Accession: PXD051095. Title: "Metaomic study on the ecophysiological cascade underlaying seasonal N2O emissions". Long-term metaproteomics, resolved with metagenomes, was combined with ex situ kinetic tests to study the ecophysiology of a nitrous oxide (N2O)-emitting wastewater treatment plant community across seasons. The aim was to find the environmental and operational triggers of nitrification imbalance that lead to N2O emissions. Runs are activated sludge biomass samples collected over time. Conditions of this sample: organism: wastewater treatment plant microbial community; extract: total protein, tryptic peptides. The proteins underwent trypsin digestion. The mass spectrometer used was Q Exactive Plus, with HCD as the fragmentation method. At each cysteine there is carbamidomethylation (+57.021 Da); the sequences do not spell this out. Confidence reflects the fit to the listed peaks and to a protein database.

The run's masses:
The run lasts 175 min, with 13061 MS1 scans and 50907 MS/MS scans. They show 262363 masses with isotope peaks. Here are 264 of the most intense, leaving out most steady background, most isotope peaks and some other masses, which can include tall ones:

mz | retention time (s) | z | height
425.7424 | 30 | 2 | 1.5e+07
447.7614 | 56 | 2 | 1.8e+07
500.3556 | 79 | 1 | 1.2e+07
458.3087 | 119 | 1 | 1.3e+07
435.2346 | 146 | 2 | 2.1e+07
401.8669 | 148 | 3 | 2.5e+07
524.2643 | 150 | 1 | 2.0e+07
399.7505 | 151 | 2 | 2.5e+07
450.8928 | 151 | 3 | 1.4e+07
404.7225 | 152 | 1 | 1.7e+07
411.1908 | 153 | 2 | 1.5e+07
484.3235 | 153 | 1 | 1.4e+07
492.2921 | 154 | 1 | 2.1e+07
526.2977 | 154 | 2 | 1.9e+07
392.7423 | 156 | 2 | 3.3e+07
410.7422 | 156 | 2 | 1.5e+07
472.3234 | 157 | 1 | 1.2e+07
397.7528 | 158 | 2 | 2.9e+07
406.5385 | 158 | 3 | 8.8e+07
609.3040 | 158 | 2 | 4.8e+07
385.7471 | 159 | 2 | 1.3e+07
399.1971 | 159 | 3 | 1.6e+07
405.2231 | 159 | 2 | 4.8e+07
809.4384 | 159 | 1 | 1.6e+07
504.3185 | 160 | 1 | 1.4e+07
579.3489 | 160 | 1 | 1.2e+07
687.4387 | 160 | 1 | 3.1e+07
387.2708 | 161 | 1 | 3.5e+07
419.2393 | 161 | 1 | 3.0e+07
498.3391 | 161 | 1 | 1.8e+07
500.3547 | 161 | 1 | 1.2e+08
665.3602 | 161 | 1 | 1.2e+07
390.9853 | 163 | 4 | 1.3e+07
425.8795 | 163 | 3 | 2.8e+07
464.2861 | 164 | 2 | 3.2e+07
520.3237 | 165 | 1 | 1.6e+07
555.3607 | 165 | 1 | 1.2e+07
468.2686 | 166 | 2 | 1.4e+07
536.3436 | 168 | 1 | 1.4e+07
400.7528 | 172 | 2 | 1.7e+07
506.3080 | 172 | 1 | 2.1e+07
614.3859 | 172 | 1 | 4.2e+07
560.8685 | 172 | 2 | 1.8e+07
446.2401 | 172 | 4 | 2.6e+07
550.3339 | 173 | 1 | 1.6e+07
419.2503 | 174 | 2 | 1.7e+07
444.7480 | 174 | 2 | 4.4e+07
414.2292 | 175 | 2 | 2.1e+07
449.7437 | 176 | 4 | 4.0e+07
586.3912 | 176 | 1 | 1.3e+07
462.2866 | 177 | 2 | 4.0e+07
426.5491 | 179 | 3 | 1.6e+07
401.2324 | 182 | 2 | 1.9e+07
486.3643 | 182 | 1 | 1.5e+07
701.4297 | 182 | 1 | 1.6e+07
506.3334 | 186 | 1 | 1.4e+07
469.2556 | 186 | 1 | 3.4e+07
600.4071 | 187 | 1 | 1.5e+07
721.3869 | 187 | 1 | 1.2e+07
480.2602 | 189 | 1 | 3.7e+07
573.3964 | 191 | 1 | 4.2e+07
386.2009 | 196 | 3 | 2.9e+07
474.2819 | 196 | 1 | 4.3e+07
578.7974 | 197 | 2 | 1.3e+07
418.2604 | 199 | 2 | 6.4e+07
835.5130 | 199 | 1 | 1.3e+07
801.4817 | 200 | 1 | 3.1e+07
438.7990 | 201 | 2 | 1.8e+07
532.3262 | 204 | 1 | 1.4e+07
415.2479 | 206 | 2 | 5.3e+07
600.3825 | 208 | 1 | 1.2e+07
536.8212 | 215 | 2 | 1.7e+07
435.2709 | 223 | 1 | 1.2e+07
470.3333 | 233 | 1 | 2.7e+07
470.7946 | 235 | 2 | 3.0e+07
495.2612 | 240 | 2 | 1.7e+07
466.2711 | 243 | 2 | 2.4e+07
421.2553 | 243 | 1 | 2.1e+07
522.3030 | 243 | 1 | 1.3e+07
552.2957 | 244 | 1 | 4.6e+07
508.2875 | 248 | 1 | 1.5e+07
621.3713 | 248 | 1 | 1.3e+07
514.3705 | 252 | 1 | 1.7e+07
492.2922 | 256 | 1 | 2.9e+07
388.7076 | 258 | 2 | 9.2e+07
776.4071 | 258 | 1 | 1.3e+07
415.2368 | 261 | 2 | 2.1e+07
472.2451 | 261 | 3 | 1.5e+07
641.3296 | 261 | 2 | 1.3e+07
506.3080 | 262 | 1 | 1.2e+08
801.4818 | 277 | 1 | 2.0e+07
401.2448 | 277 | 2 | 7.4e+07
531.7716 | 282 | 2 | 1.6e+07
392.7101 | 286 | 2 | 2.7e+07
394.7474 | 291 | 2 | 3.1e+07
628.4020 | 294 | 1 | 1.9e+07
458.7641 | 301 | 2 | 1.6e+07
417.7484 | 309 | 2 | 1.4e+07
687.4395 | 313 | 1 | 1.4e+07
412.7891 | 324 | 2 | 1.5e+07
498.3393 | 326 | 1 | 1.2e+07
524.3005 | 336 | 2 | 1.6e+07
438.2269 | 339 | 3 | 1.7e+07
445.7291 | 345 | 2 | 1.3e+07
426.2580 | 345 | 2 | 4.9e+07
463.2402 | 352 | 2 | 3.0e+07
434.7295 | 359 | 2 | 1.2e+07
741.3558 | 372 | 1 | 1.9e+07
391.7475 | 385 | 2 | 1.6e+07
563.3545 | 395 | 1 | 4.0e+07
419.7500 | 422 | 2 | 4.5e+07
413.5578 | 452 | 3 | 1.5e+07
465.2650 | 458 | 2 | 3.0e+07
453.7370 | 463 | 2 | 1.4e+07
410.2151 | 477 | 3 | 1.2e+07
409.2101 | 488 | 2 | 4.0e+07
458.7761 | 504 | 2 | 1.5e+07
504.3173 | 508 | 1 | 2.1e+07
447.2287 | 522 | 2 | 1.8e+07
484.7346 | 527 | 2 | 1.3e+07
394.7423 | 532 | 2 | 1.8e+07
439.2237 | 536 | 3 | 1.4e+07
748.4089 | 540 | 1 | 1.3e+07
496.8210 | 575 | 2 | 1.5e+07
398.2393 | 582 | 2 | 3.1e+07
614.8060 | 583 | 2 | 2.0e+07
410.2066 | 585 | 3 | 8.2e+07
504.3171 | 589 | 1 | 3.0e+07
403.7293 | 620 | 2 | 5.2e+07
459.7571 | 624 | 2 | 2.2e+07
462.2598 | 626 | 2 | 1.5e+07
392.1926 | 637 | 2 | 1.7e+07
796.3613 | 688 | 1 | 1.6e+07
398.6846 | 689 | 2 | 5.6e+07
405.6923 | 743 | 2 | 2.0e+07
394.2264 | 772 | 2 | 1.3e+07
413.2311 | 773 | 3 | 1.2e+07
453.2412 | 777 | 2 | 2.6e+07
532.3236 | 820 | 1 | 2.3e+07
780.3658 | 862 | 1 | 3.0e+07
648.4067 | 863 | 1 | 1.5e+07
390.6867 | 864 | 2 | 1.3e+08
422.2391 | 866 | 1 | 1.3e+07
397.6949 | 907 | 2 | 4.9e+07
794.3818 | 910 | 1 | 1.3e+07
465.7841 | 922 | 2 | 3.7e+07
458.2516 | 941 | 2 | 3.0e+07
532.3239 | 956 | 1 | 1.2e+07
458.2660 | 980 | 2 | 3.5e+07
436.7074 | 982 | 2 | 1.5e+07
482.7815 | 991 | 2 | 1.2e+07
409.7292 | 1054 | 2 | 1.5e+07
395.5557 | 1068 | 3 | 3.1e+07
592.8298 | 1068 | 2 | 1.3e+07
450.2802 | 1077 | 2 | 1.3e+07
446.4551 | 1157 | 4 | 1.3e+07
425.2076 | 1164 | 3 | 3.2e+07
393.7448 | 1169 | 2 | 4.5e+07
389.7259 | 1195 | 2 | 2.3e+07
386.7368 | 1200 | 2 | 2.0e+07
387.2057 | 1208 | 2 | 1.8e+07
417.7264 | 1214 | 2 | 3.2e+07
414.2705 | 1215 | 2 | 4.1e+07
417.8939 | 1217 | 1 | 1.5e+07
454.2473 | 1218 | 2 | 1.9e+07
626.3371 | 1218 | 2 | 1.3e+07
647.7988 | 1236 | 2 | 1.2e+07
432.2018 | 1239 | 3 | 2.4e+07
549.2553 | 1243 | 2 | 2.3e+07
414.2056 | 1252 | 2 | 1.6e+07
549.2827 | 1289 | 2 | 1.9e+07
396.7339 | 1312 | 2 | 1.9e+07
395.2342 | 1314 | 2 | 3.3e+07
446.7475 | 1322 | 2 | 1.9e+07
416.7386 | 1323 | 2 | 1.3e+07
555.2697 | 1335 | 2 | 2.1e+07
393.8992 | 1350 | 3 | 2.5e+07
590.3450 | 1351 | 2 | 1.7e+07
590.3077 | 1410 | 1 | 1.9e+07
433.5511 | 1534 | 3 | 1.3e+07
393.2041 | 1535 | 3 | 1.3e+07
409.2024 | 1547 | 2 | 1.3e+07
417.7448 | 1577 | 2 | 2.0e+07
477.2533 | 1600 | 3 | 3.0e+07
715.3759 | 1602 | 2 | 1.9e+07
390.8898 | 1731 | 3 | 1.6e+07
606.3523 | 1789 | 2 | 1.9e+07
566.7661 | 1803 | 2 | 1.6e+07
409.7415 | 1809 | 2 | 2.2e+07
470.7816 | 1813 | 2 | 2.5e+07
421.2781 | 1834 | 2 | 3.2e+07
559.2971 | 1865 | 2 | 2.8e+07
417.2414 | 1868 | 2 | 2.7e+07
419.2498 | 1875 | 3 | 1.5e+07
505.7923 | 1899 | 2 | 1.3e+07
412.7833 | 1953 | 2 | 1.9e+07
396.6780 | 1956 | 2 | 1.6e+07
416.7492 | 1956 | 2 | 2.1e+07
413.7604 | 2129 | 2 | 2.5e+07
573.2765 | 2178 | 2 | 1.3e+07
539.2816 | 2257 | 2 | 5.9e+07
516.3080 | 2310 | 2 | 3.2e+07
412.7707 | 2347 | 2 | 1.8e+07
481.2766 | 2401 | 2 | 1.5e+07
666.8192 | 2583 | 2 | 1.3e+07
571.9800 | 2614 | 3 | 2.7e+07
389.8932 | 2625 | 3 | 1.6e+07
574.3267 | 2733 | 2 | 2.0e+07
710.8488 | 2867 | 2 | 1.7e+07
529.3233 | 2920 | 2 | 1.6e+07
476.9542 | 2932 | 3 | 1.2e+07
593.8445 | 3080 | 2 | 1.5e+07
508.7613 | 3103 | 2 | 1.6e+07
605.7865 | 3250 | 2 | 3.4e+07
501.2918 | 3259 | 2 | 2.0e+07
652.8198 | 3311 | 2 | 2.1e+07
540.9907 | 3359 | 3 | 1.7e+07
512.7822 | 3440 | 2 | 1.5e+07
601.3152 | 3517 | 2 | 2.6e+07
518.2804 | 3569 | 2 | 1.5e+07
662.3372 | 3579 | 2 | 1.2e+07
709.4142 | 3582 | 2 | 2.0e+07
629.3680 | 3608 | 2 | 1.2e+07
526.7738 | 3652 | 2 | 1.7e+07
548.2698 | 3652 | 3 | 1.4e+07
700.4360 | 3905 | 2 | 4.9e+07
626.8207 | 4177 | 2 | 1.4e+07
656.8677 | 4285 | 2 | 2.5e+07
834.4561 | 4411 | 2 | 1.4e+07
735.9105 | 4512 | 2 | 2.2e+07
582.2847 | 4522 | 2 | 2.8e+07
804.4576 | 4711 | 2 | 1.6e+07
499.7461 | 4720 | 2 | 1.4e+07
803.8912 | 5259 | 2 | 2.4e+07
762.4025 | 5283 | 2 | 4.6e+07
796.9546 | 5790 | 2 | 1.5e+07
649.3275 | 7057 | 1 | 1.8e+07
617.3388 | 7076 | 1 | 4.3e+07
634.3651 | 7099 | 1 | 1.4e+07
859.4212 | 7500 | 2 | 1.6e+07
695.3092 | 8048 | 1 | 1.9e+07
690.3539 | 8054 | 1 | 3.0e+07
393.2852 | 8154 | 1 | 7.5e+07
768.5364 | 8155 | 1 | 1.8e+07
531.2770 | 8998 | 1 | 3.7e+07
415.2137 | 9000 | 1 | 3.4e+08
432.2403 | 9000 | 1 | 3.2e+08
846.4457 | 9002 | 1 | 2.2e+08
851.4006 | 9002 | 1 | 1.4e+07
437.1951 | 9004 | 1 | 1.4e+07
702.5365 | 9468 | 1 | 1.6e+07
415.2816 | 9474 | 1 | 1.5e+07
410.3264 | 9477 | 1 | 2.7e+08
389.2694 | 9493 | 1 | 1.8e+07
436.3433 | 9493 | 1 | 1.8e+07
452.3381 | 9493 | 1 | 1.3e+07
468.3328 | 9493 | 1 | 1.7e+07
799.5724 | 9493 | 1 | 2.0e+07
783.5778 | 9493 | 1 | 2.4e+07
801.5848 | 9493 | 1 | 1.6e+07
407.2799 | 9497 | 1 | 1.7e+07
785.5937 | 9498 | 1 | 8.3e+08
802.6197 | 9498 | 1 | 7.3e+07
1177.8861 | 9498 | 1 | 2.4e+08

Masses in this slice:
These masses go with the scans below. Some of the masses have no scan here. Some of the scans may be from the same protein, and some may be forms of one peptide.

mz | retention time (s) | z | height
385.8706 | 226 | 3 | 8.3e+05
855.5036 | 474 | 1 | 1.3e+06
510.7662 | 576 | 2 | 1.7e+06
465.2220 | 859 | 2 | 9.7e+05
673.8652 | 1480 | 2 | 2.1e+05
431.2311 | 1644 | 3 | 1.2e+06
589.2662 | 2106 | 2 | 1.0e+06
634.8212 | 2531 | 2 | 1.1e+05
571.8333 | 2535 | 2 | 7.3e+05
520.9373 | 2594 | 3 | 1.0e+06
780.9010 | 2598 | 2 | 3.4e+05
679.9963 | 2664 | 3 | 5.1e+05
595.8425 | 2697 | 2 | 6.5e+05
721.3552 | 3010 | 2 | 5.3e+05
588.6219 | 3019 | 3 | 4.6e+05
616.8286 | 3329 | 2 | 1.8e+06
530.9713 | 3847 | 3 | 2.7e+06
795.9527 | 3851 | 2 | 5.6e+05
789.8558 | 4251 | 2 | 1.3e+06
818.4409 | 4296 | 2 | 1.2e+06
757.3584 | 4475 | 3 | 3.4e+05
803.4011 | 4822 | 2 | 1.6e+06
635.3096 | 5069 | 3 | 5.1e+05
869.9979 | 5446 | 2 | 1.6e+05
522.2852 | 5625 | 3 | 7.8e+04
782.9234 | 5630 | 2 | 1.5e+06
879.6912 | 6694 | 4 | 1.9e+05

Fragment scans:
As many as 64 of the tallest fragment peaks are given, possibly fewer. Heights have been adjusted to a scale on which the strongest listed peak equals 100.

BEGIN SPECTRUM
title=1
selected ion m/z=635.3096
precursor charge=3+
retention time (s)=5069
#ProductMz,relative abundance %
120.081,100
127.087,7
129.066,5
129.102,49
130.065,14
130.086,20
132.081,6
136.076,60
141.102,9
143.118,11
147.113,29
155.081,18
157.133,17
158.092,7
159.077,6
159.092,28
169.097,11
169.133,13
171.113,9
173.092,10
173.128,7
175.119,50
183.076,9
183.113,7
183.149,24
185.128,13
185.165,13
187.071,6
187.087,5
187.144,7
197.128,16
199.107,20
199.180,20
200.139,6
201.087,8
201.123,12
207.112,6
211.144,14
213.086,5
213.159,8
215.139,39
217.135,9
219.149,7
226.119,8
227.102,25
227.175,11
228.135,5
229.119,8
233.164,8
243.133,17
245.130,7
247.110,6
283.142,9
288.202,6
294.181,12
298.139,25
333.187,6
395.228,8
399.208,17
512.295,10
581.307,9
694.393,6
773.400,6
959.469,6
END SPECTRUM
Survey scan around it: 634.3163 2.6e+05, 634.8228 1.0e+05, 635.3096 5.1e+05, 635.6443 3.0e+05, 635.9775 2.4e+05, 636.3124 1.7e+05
Possible identities:
  IEPEAIEYGENFISHR [90%]
Protein: Nitrate oxidoreductase, alpha subunit (nxrA, A0ABM8RCK9, Nitrospira defluvii)
Peak annotations: 120.081: F immonium | 136.076: Y immonium | 158.092: y1-NH3 | 175.119: y1 | 215.139: a2 | 243.133: b2 | 298.139: int. PEA | 399.208: y3 | 512.295: y4 | 773.400: y6 | 959.469: y8

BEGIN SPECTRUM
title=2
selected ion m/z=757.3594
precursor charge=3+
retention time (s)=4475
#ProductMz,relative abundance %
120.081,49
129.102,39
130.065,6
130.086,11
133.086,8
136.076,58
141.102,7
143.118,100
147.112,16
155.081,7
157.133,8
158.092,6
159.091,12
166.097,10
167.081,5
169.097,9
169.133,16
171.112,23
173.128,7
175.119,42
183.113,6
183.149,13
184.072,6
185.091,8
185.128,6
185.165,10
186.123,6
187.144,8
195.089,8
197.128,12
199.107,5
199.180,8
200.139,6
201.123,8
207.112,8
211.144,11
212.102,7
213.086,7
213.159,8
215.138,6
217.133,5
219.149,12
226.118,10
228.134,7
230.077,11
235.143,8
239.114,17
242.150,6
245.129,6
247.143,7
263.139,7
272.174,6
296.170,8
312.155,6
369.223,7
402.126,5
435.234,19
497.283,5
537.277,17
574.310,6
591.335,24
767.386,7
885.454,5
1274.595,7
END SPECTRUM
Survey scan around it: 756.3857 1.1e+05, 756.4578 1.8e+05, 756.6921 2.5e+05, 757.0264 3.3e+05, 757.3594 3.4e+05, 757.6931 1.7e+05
Possible identities:
  GINDGDYVFVDGNPVDRPYR isolated at M+2 [65%]
  GIN(deam)DGDYVFVDGNPVDRPYR isolated at M+1 [25%]
A deamidated peptide is hard to tell from a heavier isotope of the unmodified one.
Protein: Nitrate oxidoreductase, alpha subunit (nxrA, A0ABM8RCK9, Nitrospira defluvii)
Peak annotations (first sequence): 120.081: F immonium | 136.076: Y immonium | 143.118: a2 | 158.092: y1-NH3 | 169.133: int. PV-CO | 171.112: b2 | 175.119: y1 | 197.128: int. PV | 200.139: int. IN-CO | 212.102: int. NP | 219.149: int. VF-CO | 228.134: int. IN | 230.077: int. ND | 235.143: int. YV-CO | 247.143: int. VF | 263.139: int. YV | 296.170: y4 2+ | 312.155: int. PVD | 402.126: int. NDGD | 435.234: y3 | 537.277: y9 2+ | 574.310: y4-NH3 | 591.335: y4 | 767.386: y13 2+ | 885.454: y7-NH3

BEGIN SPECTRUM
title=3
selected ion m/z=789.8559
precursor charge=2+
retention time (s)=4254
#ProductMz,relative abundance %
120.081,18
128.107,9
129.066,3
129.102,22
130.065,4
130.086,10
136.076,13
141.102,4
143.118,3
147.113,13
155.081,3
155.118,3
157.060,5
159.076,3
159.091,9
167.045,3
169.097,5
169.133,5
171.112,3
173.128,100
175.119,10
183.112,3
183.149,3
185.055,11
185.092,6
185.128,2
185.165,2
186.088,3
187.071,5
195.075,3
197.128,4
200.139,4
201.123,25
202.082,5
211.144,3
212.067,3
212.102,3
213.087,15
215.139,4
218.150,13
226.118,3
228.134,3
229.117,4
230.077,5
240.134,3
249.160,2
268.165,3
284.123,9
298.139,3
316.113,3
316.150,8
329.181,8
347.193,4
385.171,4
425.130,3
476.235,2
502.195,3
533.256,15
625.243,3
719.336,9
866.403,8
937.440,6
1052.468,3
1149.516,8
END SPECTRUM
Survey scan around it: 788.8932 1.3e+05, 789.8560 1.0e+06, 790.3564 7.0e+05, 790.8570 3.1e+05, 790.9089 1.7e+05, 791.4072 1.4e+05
Possible identities:
  SIDNPDAFWGEEAK [99%]
Protein: Propionate--CoA ligase (E4Q23_07185, A0ABX1TY09, Candidatus Accumulibacter)
Peak annotations: 120.081: F immonium | 129.102: y1-H2O | 130.086: y1-NH3 | 147.113: y1 | 159.076: int. DA-CO | 159.091: W immonium | 173.128: a2 | 183.112: b2-H2O | 185.092: int. PD-CO | 187.071: int. DA | 200.139: y2-H2O | 201.123: b2 | 202.082: int. DN-CO | 212.102: int. NP | 213.087: int. PD | 218.150: y2 | 229.117: int. ID | 230.077: int. DN | 284.123: int. PDA | 298.139: b3-H2O | 316.113: int. GEE | 316.150: b3 | 329.181: y3-H2O | 347.193: y3 | 476.235: y4 | 502.195: int. WGEE | 533.256: y5 | 625.243: b6-NH3 | 719.336: y6 | 866.403: y7 | 937.440: y8 | 1052.468: y9 | 1149.516: y10

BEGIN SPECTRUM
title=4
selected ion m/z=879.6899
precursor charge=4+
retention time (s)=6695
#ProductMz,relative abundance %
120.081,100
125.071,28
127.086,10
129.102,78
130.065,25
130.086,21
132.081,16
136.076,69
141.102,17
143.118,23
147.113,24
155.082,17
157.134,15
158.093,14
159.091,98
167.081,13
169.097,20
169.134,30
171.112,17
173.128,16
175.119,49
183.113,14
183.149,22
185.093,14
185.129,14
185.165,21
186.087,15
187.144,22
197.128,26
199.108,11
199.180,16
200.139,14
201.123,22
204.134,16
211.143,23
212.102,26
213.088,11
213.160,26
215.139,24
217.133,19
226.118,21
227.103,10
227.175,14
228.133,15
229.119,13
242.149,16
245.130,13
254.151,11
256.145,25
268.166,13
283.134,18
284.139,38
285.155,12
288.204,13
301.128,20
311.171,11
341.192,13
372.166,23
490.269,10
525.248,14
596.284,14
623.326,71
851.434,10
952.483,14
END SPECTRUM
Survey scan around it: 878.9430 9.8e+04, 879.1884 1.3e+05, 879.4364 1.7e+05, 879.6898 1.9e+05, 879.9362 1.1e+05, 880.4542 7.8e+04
Possible identities:
  AGIWNAVPWSGAGLAVHTGEDPFNLTLDPNAHGK isolated at M+3 [50%]
  another sequence or form [50%]
Protein: Nitrate oxidoreductase, alpha subunit (nxrA, A0ABM8RCK9, Nitrospira defluvii), if the peptide is right
Peak annotations: 120.081: F immonium | 129.102: y1-H2O | 130.086: y1-NH3 | 147.113: y1 | 159.091: W immonium | 186.087: int. GAG | 204.134: y2 | 242.149: b3 | 268.166: int. AVP | 285.155: int. NAV | 341.192: y3 | 372.166: int. WNA | 525.248: b5-NH3 | 596.284: b6-NH3 | 623.326: y6 | 851.434: y8 | 952.483: y9

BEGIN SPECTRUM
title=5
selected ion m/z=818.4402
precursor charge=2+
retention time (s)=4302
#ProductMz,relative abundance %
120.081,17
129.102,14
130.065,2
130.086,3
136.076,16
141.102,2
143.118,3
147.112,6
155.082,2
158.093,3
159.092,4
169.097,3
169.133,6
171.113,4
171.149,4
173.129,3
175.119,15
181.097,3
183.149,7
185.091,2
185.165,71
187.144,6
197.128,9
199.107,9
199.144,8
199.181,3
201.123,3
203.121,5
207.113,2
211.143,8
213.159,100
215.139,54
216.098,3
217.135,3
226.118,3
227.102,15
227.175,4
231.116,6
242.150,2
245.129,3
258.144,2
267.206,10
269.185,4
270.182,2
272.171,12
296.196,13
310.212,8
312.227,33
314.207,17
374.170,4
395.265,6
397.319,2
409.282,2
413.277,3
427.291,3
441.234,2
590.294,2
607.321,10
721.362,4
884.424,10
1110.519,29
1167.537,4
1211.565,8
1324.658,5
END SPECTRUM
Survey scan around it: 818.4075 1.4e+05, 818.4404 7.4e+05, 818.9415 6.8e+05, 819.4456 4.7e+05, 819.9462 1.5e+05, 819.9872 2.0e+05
Possible identities:
  IVVITPEYNPTAYR [99%]
Protein: Nitrate oxidoreductase, alpha subunit (nxrA, A0ABM8RCK9, Nitrospira defluvii)
Peak annotations: 136.076: Y immonium | 158.093: y1-NH3 | 171.113: int. TP-CO | 171.149: int. VV-CO | 175.119: y1 | 181.097: int. TP-H2O | 185.165: a2 | 187.144: int. IT-CO | 197.128: int. IT-H2O | 199.107: int. TP | 199.144: int. VV | 213.159: b2 | 215.139: int. IT | 227.102: int. PE | 296.196: int. VIT-H2O | 312.227: b3 | 314.207: int. VIT | 413.277: int. VVIT | 441.234: int. ITPE | 590.294: y5-NH3 | 607.321: y5 | 721.362: y6 | 884.424: y7 | 1110.519: y9 | 1211.565: y10 | 1324.658: y11

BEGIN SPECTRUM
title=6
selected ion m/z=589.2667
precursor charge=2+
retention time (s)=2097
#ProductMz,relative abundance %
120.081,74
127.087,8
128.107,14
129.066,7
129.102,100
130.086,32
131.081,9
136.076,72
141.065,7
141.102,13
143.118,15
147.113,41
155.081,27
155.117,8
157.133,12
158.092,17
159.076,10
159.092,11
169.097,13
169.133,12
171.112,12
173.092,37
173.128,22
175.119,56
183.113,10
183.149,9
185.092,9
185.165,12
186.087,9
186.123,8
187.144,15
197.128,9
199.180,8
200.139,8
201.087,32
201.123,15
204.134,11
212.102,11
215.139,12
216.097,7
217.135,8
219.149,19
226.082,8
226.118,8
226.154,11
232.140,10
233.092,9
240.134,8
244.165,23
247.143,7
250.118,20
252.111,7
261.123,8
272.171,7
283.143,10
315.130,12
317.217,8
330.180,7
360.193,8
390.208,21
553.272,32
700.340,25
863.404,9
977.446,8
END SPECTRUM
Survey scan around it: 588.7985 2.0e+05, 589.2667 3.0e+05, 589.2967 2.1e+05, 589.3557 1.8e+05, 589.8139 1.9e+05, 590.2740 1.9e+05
Possible identities:
  AENYFYGTGR [99%]
Protein: Small ribosomal subunit protein uS9 (rpsI, A0A5S4EHH1, Candidatus Accumulibacter)
Peak annotations: 120.081: F immonium | 136.076: Y immonium | 158.092: y1-NH3 | 173.092: a2 | 175.119: y1 | 201.087: b2 | 216.097: int. GTG | 232.140: y2 | 315.130: b3 | 390.208: y4 | 553.272: y5 | 700.340: y6 | 863.404: y7 | 977.446: y8

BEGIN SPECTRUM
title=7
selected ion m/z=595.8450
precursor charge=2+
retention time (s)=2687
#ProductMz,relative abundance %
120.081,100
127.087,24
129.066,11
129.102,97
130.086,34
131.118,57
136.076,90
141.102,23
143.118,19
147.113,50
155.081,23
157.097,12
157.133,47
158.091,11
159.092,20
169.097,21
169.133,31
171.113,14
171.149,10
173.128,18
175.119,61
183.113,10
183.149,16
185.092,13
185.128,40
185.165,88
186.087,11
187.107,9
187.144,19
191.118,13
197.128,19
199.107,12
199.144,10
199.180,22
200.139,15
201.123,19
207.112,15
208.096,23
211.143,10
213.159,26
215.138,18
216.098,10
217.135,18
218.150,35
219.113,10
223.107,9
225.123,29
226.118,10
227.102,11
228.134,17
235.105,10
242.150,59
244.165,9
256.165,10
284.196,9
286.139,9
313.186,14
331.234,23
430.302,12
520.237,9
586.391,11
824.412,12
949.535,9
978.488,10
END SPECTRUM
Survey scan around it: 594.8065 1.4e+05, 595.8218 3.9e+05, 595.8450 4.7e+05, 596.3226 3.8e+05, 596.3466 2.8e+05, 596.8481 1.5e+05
Possible identities:
  LQAYEGVVIAK [99%]
Protein: Large ribosomal subunit protein bL19 (rplS, A0A080LRH7, Candidatus Accumulibacter)
Peak annotations: 129.102: y1-H2O | 130.086: y1-NH3 | 136.076: Y immonium | 147.113: y1 | 200.139: y2-H2O | 201.123: y2-NH3 | 218.150: y2 | 225.123: b2-NH3 | 242.150: b2 | 256.165: int. GVV | 284.196: int. VIA | 286.139: int. EGV | 313.186: b3 | 331.234: y3 | 430.302: y4 | 586.391: y6 | 949.535: y9

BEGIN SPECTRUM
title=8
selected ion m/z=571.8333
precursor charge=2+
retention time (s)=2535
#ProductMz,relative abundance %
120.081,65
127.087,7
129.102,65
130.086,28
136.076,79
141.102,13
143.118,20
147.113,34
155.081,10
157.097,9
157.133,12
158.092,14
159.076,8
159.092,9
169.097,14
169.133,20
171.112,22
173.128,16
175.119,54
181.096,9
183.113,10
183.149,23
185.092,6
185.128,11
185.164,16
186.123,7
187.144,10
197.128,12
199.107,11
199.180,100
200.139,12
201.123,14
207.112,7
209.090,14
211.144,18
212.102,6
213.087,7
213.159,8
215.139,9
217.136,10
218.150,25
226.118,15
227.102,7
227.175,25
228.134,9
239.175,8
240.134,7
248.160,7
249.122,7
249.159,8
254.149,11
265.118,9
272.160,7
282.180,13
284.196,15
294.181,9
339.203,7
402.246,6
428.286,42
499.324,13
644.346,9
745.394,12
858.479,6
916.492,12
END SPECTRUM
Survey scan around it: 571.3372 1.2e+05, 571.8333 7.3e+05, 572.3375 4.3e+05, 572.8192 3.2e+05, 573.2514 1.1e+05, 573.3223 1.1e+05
Possible identities:
  LLGTMQAPIAK [99%]
Protein: Large ribosomal subunit protein uL10 (rplJ, A0A285BWY8, Nitrosomonas ureae)
Peak annotations: 129.102: y1-H2O | 130.086: y1-NH3 | 147.113: y1 | 199.180: a2 | 200.139: y2-H2O | 201.123: y2-NH3 | 218.150: y2 | 227.175: b2 | 254.149: int. LGT-H2O | 272.160: int. LGT | 282.180: int. API | 284.196: b3 | 428.286: y4 | 499.324: y5 | 644.346: b6 | 916.492: y9

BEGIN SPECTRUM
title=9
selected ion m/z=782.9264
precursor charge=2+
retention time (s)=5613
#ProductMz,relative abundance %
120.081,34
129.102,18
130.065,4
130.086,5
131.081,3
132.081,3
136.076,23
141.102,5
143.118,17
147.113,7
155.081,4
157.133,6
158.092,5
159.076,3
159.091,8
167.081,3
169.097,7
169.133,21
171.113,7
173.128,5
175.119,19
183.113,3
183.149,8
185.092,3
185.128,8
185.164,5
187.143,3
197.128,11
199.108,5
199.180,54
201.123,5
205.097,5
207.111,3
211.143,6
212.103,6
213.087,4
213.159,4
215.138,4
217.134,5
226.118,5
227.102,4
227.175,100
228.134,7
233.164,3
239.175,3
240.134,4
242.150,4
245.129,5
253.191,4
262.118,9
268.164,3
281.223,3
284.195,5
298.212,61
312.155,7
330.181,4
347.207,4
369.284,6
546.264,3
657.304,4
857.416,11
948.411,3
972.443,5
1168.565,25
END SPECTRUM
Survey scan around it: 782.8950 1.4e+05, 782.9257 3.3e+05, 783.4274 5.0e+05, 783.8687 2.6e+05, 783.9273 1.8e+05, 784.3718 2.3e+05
Possible identities:
  LLAVPVDSLTSMYR [98%]
Protein: Inorganic pyrophosphatase (ppa, A0A5S4EQT8, Candidatus Accumulibacter)
Peak annotations: 136.076: Y immonium | 143.118: int. AV-CO | 157.133: int. LA-CO | 158.092: y1-NH3 | 169.133: int. VP-CO | 171.113: int. AV | 173.128: int. SL-CO | 175.119: y1 | 183.113: int. SL-H2O | 185.128: int. LA | 187.143: int. LT-CO | 197.128: int. VP | 199.180: a2 | 201.123: int. SL | 215.138: int. LT | 227.175: b2 | 268.164: int. AVP | 284.195: int. LAV | 298.212: b3 | 312.155: int. PVD | 657.304: y5 | 857.416: y7 | 972.443: y8 | 1168.565: y10

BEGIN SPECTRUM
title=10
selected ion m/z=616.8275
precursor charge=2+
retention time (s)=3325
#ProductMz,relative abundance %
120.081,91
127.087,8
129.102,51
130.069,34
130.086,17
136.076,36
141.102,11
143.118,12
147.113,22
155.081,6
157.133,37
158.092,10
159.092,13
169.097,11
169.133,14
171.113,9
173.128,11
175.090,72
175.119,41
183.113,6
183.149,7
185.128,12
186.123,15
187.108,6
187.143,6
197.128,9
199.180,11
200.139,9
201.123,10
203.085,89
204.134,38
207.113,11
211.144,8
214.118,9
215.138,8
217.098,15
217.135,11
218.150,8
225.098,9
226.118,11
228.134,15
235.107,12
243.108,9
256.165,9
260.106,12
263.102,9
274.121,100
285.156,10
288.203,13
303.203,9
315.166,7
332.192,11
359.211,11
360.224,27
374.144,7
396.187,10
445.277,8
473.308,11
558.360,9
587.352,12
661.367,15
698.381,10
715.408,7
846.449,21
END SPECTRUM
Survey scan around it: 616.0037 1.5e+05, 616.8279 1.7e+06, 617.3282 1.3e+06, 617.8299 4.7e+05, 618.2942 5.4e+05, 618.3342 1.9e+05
Possible identities:
  MAAIMQNLGVGK [99%]
Protein: Propionate--CoA ligase (E4Q23_07185, A0ABX1TY09, Candidatus Accumulibacter)
Peak annotations: 129.102: y1-H2O | 130.086: y1-NH3 | 147.113: y1 | 175.090: a2 | 186.123: y2-H2O | 187.108: y2-NH3 | 203.085: b2 | 204.134: y2 | 214.118: int. GVG | 256.165: int. AAI | 274.121: b3 | 285.156: int. NLG | 303.203: y3 | 360.224: y4 | 473.308: y5 | 587.352: y6 | 698.381: y7-NH3 | 715.408: y7 | 846.449: y8

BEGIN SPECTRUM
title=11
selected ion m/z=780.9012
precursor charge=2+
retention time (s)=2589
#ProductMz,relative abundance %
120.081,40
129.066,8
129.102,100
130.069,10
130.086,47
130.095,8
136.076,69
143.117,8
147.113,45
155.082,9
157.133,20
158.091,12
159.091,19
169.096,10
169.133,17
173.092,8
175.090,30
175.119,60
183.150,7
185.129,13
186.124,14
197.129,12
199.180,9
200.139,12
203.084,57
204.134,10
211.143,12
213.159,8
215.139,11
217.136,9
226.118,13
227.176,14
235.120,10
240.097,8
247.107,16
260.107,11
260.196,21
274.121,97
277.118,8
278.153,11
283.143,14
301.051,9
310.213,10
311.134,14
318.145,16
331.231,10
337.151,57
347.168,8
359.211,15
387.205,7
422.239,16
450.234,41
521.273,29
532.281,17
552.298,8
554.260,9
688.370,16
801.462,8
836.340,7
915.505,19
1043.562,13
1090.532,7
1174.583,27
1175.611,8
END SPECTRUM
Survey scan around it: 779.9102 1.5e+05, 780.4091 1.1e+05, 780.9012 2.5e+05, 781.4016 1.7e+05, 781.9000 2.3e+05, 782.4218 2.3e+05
Compared with scan 10, this peptide measures about 328.15 Da heavier. Shared peaks include scan 10's b2 and b3. Shifted by that mass: that scan's y2 to 532.281 (y5 here), y4 to 688.370 (y7 here), y5 to 801.462 (y8 here), y6 to 915.505 (y9 here), y7 to 1043.562 (y10 here).
Possible identities:
  MAAIMQNLGVGKGDR [99%]
Protein: Propionate--CoA ligase (E4Q23_07185, A0ABX1TY09, Candidatus Accumulibacter)
Peak annotations: 158.091: y1-NH3 | 175.090: a2 | 175.119: y1 | 203.084: b2 | 274.121: b3 | 347.168: y3 | 359.211: a4 | 387.205: b4 | 532.281: y5 | 688.370: y7 | 801.462: y8 | 915.505: y9 | 1043.562: y10 | 1174.583: y11

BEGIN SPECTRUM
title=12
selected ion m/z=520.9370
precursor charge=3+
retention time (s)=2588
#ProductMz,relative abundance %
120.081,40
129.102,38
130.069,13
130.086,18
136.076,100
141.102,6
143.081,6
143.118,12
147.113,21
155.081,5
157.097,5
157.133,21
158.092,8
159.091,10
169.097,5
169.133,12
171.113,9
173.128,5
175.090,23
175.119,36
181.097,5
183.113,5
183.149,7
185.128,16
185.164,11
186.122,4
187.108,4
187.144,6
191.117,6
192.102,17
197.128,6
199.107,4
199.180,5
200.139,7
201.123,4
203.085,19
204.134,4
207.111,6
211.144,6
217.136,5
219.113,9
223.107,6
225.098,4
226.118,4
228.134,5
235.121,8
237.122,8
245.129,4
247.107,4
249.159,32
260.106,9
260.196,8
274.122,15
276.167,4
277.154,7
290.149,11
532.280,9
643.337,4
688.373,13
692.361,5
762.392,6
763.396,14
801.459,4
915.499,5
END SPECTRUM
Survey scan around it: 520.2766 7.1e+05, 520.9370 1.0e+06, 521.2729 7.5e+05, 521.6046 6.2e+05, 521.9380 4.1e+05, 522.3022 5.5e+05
The same neutral mass as scan 11, at another charge and at about the same time. The peaks in common include scan 11's b2, b3, y1, y5, y7, y8 and y9.
Possible identities:
  MAAIMQNLGVGKGDR [99%]
Protein: Propionate--CoA ligase (E4Q23_07185, A0ABX1TY09, Candidatus Accumulibacter)
Peak annotations: 158.092: y1-NH3 | 175.090: a2 | 175.119: y1 | 203.085: b2 | 274.122: b3 | 290.149: y2 | 532.280: y5 | 688.373: y7 | 801.459: y8 | 915.499: y9

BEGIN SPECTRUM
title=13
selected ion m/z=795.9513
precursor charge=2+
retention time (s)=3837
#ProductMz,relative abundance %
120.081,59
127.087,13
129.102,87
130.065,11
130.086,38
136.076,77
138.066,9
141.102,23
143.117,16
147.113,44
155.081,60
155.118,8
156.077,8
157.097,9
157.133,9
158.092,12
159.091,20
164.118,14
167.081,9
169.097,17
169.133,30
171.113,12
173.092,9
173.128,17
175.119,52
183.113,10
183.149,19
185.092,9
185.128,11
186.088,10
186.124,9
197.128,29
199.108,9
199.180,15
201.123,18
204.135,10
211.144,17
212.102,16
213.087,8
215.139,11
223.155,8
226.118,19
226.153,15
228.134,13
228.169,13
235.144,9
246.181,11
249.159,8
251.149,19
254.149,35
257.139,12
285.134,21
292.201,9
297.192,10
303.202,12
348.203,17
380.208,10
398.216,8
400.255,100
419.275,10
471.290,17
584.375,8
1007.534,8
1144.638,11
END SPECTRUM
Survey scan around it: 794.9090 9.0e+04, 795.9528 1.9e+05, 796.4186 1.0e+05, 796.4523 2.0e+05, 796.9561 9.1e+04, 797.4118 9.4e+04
Possible identities:
  VPLHFINADIAPGVK [99%]
Protein: Large ribosomal subunit protein bL25 (rplY, A0A080M967, Candidatus Accumulibacter)
Peak annotations: 120.081: F immonium | 129.102: y1-H2O | 130.086: y1-NH3 | 147.113: y1 | 169.133: a2 | 197.128: b2 | 226.118: int. APG | 228.169: y2-H2O | 246.181: y2 | 254.149: int. PGV | 292.201: b3-H2O | 303.202: y3 | 348.203: int. PLH | 398.216: int. LHF | 400.255: y4 | 471.290: y5 | 584.375: y6 | 1007.534: b9 | 1144.638: y11

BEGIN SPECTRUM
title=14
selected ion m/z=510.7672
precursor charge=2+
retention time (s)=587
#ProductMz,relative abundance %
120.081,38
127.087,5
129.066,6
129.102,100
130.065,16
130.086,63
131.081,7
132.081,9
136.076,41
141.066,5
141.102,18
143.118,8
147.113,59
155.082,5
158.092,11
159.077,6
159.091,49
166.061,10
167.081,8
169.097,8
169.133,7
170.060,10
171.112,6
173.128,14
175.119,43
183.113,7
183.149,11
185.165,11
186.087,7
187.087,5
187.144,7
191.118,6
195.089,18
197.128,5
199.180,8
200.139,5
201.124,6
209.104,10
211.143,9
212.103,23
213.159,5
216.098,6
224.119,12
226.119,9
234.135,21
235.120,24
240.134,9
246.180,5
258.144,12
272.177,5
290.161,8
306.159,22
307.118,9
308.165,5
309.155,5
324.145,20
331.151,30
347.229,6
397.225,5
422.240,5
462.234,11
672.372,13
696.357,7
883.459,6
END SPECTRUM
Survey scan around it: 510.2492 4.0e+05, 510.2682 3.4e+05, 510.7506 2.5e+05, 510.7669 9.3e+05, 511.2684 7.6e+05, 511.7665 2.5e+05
Possible identities:
  HPNPLWEK [85%]
  another sequence or form [15%]
Protein: Nitrate oxidoreductase, alpha subunit (nxrA, A0ABM8RCK9, Nitrospira defluvii)
Peak annotations: 129.102: y1-H2O | 130.086: y1-NH3 | 147.113: y1 | 159.091: W immonium | 235.120: b2 | 258.144: y2-H2O | 309.155: int. PNP | 331.151: b3-H2O | 397.225: int. PLW | 422.240: int. PNPL | 462.234: y3 | 672.372: y5 | 883.459: y7

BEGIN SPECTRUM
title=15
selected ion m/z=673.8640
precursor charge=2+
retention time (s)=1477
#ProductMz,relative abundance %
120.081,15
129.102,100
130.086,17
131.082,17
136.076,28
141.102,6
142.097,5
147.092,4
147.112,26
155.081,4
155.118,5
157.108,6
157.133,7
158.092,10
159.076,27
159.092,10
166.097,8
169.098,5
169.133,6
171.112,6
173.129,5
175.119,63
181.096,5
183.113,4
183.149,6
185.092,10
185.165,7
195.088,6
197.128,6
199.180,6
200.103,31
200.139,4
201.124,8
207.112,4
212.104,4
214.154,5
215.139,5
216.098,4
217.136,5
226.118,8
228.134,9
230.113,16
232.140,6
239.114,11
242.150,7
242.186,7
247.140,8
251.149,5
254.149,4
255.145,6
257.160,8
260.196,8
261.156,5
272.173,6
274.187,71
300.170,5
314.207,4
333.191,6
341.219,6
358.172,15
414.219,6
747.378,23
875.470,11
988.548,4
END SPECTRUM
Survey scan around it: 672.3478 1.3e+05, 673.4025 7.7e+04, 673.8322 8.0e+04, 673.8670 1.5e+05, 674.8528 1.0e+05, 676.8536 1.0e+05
Possible identities:
  SAAQIKPFNDVR isolated at M+1 [99%]
Protein: NADH-quinone oxidoreductase subunit D (nuoD, A0A5S4EK35, Candidatus Accumulibacter)
Peak annotations: 120.081: F immonium | 131.082: a2 | 157.108: y1-H2O | 158.092: y1-NH3 | 159.076: b2 | 175.119: y1 | 212.104: b3-H2O | 230.113: b3 | 257.160: y2-NH3 | 274.187: y2 | 358.172: b4 | 747.378: y6 | 875.470: y7 | 988.548: y8

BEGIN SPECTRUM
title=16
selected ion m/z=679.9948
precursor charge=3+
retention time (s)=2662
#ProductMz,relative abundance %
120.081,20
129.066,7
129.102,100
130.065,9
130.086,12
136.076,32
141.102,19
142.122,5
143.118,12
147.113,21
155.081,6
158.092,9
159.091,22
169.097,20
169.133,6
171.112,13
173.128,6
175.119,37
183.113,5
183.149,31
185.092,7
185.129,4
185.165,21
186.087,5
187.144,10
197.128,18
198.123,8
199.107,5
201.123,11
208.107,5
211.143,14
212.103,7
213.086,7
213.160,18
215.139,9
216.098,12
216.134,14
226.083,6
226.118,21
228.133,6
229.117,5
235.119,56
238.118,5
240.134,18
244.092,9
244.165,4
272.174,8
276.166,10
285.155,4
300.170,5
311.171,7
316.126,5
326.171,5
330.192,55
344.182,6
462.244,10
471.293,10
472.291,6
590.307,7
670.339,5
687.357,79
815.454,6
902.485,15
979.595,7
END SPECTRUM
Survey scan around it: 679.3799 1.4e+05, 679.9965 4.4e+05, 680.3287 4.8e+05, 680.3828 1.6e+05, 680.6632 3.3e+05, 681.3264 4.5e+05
Possible identities:
  HPLWEETNESKPQWTR [98%]
Protein: Nitrate oxidoreductase, alpha subunit (nxrA, A0ABM8RCK9, Nitrospira defluvii)
Peak annotations: 158.092: y1-NH3 | 159.091: W immonium | 175.119: y1 | 235.119: b2 | 276.166: y2 | 330.192: b3-H2O | 344.182: y5 2+ | 462.244: y3 | 590.307: y4 | 687.357: y5 | 815.454: y6 | 902.485: y7

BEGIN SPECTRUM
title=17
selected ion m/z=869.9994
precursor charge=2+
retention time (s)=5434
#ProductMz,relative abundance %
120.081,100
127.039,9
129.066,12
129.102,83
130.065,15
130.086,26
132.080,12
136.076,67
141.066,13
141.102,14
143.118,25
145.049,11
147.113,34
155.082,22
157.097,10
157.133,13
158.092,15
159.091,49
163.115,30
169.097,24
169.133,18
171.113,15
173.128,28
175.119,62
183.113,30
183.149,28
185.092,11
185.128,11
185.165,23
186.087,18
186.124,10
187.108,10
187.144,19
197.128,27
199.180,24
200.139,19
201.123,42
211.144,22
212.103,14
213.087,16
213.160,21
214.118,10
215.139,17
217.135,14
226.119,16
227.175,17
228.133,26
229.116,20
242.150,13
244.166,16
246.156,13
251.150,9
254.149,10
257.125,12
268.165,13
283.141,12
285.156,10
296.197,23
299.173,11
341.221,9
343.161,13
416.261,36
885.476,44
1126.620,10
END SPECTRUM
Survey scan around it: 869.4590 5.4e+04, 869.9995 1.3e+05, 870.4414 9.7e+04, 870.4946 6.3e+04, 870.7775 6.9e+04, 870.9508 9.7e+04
Possible identities:
  VTLINAAAVPGSLDGLAR isolated at M+1 [75%]
  another sequence or form [25%]
Protein: NADH-quinone oxidoreductase (BN381_160007, R4Z371, Candidatus Neomicrothrix), if the peptide is right
Peak annotations: 158.092: y1-NH3 | 173.128: a2 | 175.119: y1 | 183.113: b2-H2O | 201.123: b2 | 214.118: int. AAA | 242.150: int. AAV | 246.156: y2 | 254.149: int. VPG | 257.125: int. NAA | 268.165: int. AVP | 296.197: b3-H2O | 299.173: int. INA | 341.221: int. LIN | 416.261: y4 | 885.476: y9 | 1126.620: y12

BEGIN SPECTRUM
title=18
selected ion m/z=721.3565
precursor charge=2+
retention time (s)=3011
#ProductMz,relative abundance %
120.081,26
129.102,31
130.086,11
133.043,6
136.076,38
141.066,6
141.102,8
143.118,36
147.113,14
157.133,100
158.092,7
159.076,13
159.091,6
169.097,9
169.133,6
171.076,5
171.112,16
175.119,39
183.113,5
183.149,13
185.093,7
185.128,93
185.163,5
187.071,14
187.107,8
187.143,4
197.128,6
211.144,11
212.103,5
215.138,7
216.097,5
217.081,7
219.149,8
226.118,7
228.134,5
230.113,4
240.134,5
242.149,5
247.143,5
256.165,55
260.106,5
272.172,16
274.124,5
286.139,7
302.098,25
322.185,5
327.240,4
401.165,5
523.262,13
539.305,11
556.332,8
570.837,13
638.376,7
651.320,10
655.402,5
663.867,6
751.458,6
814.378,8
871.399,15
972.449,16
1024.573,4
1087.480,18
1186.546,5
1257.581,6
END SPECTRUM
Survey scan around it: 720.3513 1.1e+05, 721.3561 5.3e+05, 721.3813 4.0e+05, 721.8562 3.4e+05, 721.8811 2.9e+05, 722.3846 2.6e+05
Possible identities:
  AIAVDTGYQSNFR [99%]
Protein: Nitrate oxidoreductase, alpha subunit (nxrA, A0ABM8RCK9, Nitrospira defluvii)
Peak annotations: 120.081: F immonium | 136.076: Y immonium | 141.066: int. TG-H2O | 143.118: int. AV-CO | 157.133: a2 | 158.092: y1-NH3 | 159.076: int. TG | 171.112: int. AV | 175.119: y1 | 185.128: b2 | 216.097: int. QS | 217.081: int. DT | 256.165: b3 | 286.139: int. AVD | 322.185: y2 | 523.262: y4 | 651.320: y5 | 814.378: y6 | 871.399: y7 | 972.449: y8 | 1087.480: y9 | 1186.546: y10 | 1257.581: y11

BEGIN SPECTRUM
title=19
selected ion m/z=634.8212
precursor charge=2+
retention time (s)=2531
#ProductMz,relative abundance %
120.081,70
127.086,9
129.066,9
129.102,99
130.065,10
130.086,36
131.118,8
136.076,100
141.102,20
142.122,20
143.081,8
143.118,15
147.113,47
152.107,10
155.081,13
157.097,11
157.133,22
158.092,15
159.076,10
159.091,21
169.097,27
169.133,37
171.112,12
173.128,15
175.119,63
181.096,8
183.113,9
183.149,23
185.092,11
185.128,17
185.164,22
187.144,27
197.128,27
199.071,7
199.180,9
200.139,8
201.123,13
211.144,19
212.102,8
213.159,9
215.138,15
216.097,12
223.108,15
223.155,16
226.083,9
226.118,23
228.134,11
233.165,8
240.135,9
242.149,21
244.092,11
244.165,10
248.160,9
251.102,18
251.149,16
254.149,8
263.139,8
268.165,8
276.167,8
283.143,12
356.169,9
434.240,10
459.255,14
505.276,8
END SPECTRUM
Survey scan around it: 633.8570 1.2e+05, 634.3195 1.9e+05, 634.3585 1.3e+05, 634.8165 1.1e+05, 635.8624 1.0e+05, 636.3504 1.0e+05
Possible identities:
  LTNEAAYAWTK isolated at M+1 [99%]
Protein: NADH-quinone oxidoreductase (BN381_160007, R4Z371, Candidatus Neomicrothrix)
Peak annotations: 129.102: y1-H2O | 130.086: y1-NH3 | 136.076: Y immonium | 147.113: y1 | 159.091: W immonium | 187.144: a2 | 197.128: b2-H2O | 215.138: b2 | 248.160: y2 | 434.240: y3 | 505.276: y4

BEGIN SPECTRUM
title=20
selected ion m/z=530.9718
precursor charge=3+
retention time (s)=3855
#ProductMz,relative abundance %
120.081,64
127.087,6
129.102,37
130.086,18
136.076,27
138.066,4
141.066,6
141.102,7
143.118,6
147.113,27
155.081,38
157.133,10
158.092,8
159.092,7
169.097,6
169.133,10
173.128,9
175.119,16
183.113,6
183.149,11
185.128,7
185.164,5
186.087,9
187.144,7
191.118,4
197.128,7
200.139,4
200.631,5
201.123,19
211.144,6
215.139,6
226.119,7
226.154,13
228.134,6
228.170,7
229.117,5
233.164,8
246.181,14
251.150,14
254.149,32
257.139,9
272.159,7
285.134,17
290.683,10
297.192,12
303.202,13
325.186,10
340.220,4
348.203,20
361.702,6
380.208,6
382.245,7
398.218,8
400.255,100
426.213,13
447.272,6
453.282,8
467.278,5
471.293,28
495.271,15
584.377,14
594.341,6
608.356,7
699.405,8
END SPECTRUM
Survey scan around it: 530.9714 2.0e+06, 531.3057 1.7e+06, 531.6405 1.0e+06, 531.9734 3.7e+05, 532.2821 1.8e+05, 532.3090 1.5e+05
Same neutral mass as scan 13, at another charge and at about the same time. The peaks in common include that scan's b2, y1, y2, y3, y4, y5 and y6.
Possible identities:
  VPLHFINADIAPGVK [99%]
Protein: Large ribosomal subunit protein bL25 (rplY, A0A080M967, Candidatus Accumulibacter)
Peak annotations: 120.081: F immonium | 129.102: y1-H2O | 130.086: y1-NH3 | 147.113: y1 | 169.133: a2 | 197.128: b2 | 200.631: y4 2+ | 226.119: int. APG | 228.170: y2-H2O | 246.181: y2 | 254.149: int. PGV | 303.202: y3 | 325.186: int. APGV | 348.203: int. PLH | 382.245: y4-H2O | 398.218: int. LHF | 400.255: y4 | 447.272: b4 | 471.293: y5 | 495.271: int. PLHF | 584.377: y6 | 594.341: b5 | 608.356: int. PLHFI | 699.405: y7

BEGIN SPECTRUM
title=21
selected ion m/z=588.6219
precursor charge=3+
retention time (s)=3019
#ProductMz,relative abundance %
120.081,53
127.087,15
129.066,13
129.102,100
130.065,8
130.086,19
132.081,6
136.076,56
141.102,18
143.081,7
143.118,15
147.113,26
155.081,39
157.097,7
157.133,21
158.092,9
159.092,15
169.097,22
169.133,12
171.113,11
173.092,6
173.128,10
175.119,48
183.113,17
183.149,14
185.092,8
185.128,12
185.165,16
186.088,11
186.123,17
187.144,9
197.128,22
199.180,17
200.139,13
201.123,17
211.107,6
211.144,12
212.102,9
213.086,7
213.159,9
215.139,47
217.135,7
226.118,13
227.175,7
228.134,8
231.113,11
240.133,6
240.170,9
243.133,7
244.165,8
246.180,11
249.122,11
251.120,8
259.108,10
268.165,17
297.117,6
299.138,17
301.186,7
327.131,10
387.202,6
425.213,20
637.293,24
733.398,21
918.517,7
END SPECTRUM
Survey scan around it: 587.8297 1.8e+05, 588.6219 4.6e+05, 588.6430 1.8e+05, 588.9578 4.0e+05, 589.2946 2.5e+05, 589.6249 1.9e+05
Possible identities:
  EIPGIMEGTAKPDYSR [80%]
  another sequence or form [20%]
Protein: K(+)-insensitive pyrophosphate-energized proton pump (hppA, A0A1H5S673, Nitrosomonas ureae), if the peptide is right
Peak annotations: 136.076: Y immonium | 158.092: y1-NH3 | 175.119: y1 | 215.139: a2 | 243.133: b2 | 268.165: int. IPG | 301.186: int. TAK | 425.213: y3 | 637.293: y5

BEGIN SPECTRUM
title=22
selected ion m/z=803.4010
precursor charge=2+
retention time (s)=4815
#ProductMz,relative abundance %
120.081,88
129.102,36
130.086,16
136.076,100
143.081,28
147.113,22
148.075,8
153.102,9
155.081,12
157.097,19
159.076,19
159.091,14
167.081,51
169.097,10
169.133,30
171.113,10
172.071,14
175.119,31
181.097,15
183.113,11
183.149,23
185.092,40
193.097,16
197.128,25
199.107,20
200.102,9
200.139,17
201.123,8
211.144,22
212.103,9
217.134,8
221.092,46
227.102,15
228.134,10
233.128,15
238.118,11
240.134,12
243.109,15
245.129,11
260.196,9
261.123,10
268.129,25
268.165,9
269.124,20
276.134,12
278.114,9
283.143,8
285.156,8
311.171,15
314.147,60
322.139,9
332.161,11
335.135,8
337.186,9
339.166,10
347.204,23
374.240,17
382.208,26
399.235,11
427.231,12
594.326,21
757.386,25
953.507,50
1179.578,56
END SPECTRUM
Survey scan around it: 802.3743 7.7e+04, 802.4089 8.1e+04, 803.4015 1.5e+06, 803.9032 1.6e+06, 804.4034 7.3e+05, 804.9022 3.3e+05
Possible identities:
  YGTPSFPVYGYNLK [99%]
Protein: Propionate--CoA ligase (E4Q23_07185, A0ABX1TY09, Candidatus Accumulibacter)
Peak annotations: 120.081: F immonium | 129.102: y1-H2O | 130.086: y1-NH3 | 136.076: Y immonium | 147.113: y1 | 193.097: a2 | 221.092: b2 | 260.196: y2 | 314.147: int. PSF-H2O | 322.139: b3 | 332.161: int. PSF | 335.135: int. GYN | 374.240: y3 | 594.326: y5 | 757.386: y6 | 953.507: y8

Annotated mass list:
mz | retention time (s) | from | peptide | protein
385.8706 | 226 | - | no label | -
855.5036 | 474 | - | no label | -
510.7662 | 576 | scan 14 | HPNPLWEK | nxrA
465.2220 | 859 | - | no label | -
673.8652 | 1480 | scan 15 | SAAQIKPFNDVR isolated at M+1 | nuoD
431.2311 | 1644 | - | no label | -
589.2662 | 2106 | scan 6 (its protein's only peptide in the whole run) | AENYFYGTGR | rpsI (rests on one peptide)
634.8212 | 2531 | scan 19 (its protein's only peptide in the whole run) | LTNEAAYAWTK isolated at M+1 | NADH-quinone oxidoreductase (R4Z371) (rests on one peptide)
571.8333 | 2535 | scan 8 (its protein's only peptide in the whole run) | LLGTMQAPIAK | rplJ (rests on one peptide)
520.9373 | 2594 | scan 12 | MAAIMQNLGVGKGDR | Propionate--CoA ligase (A0ABX1TY09)
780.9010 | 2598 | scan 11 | MAAIMQNLGVGKGDR | Propionate--CoA ligase (A0ABX1TY09)
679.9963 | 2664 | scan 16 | HPLWEETNESKPQWTR | nxrA
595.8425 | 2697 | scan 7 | LQAYEGVVIAK | rplS
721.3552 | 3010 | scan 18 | AIAVDTGYQSNFR | nxrA
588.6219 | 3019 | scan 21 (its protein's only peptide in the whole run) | EIPGIMEGTAKPDYSR (uncertain) | hppA, if the peptide is right (rests on one peptide)
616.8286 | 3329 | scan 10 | MAAIMQNLGVGK | Propionate--CoA ligase (A0ABX1TY09)
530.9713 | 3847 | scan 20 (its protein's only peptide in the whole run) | VPLHFINADIAPGVK | rplY (rests on one peptide)
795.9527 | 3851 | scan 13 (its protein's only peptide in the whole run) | VPLHFINADIAPGVK | rplY (rests on one peptide)
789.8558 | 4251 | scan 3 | SIDNPDAFWGEEAK | Propionate--CoA ligase (A0ABX1TY09)
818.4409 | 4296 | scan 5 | IVVITPEYNPTAYR | nxrA
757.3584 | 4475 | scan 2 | GINDGDYVFVDGNPVDRPYR isolated at M+2 (uncertain) | nxrA
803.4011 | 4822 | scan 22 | YGTPSFPVYGYNLK | Propionate--CoA ligase (A0ABX1TY09)
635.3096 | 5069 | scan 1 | IEPEAIEYGENFISHR | nxrA
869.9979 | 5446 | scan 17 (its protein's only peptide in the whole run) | VTLINAAAVPGSLDGLAR isolated at M+1 (uncertain) | NADH-quinone oxidoreductase (R4Z371), if the peptide is right (rests on one peptide)
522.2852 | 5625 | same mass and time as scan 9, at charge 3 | LLAVPVDSLTSMYR | ppa
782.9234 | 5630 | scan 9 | LLAVPVDSLTSMYR | ppa
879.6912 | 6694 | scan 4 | AGIWNAVPWSGAGLAVHTGEDPFNLTLDPNAHGK isolated at M+3 (uncertain) | nxrA, if the peptide is right

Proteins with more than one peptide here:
- Scans 1, 2, 5, 14, 16 and 18: 6 peptides of Nitrate oxidoreductase, alpha subunit (nxrA, A0ABM8RCK9, Nitrospira defluvii). These scans cover residues 333-346, 807-822, 831-846, 898-905, 966-985 and 1039-1051 of its 1147 residues. Scan 4 may belong here too.
- Scans 3, 10, 11, 12 and 22: 4 peptides of Propionate--CoA ligase (E4Q23_07185, A0ABX1TY09, Candidatus Accumulibacter). These scans cover residues 11-24, 97-111 and 411-424 of its 633 residues.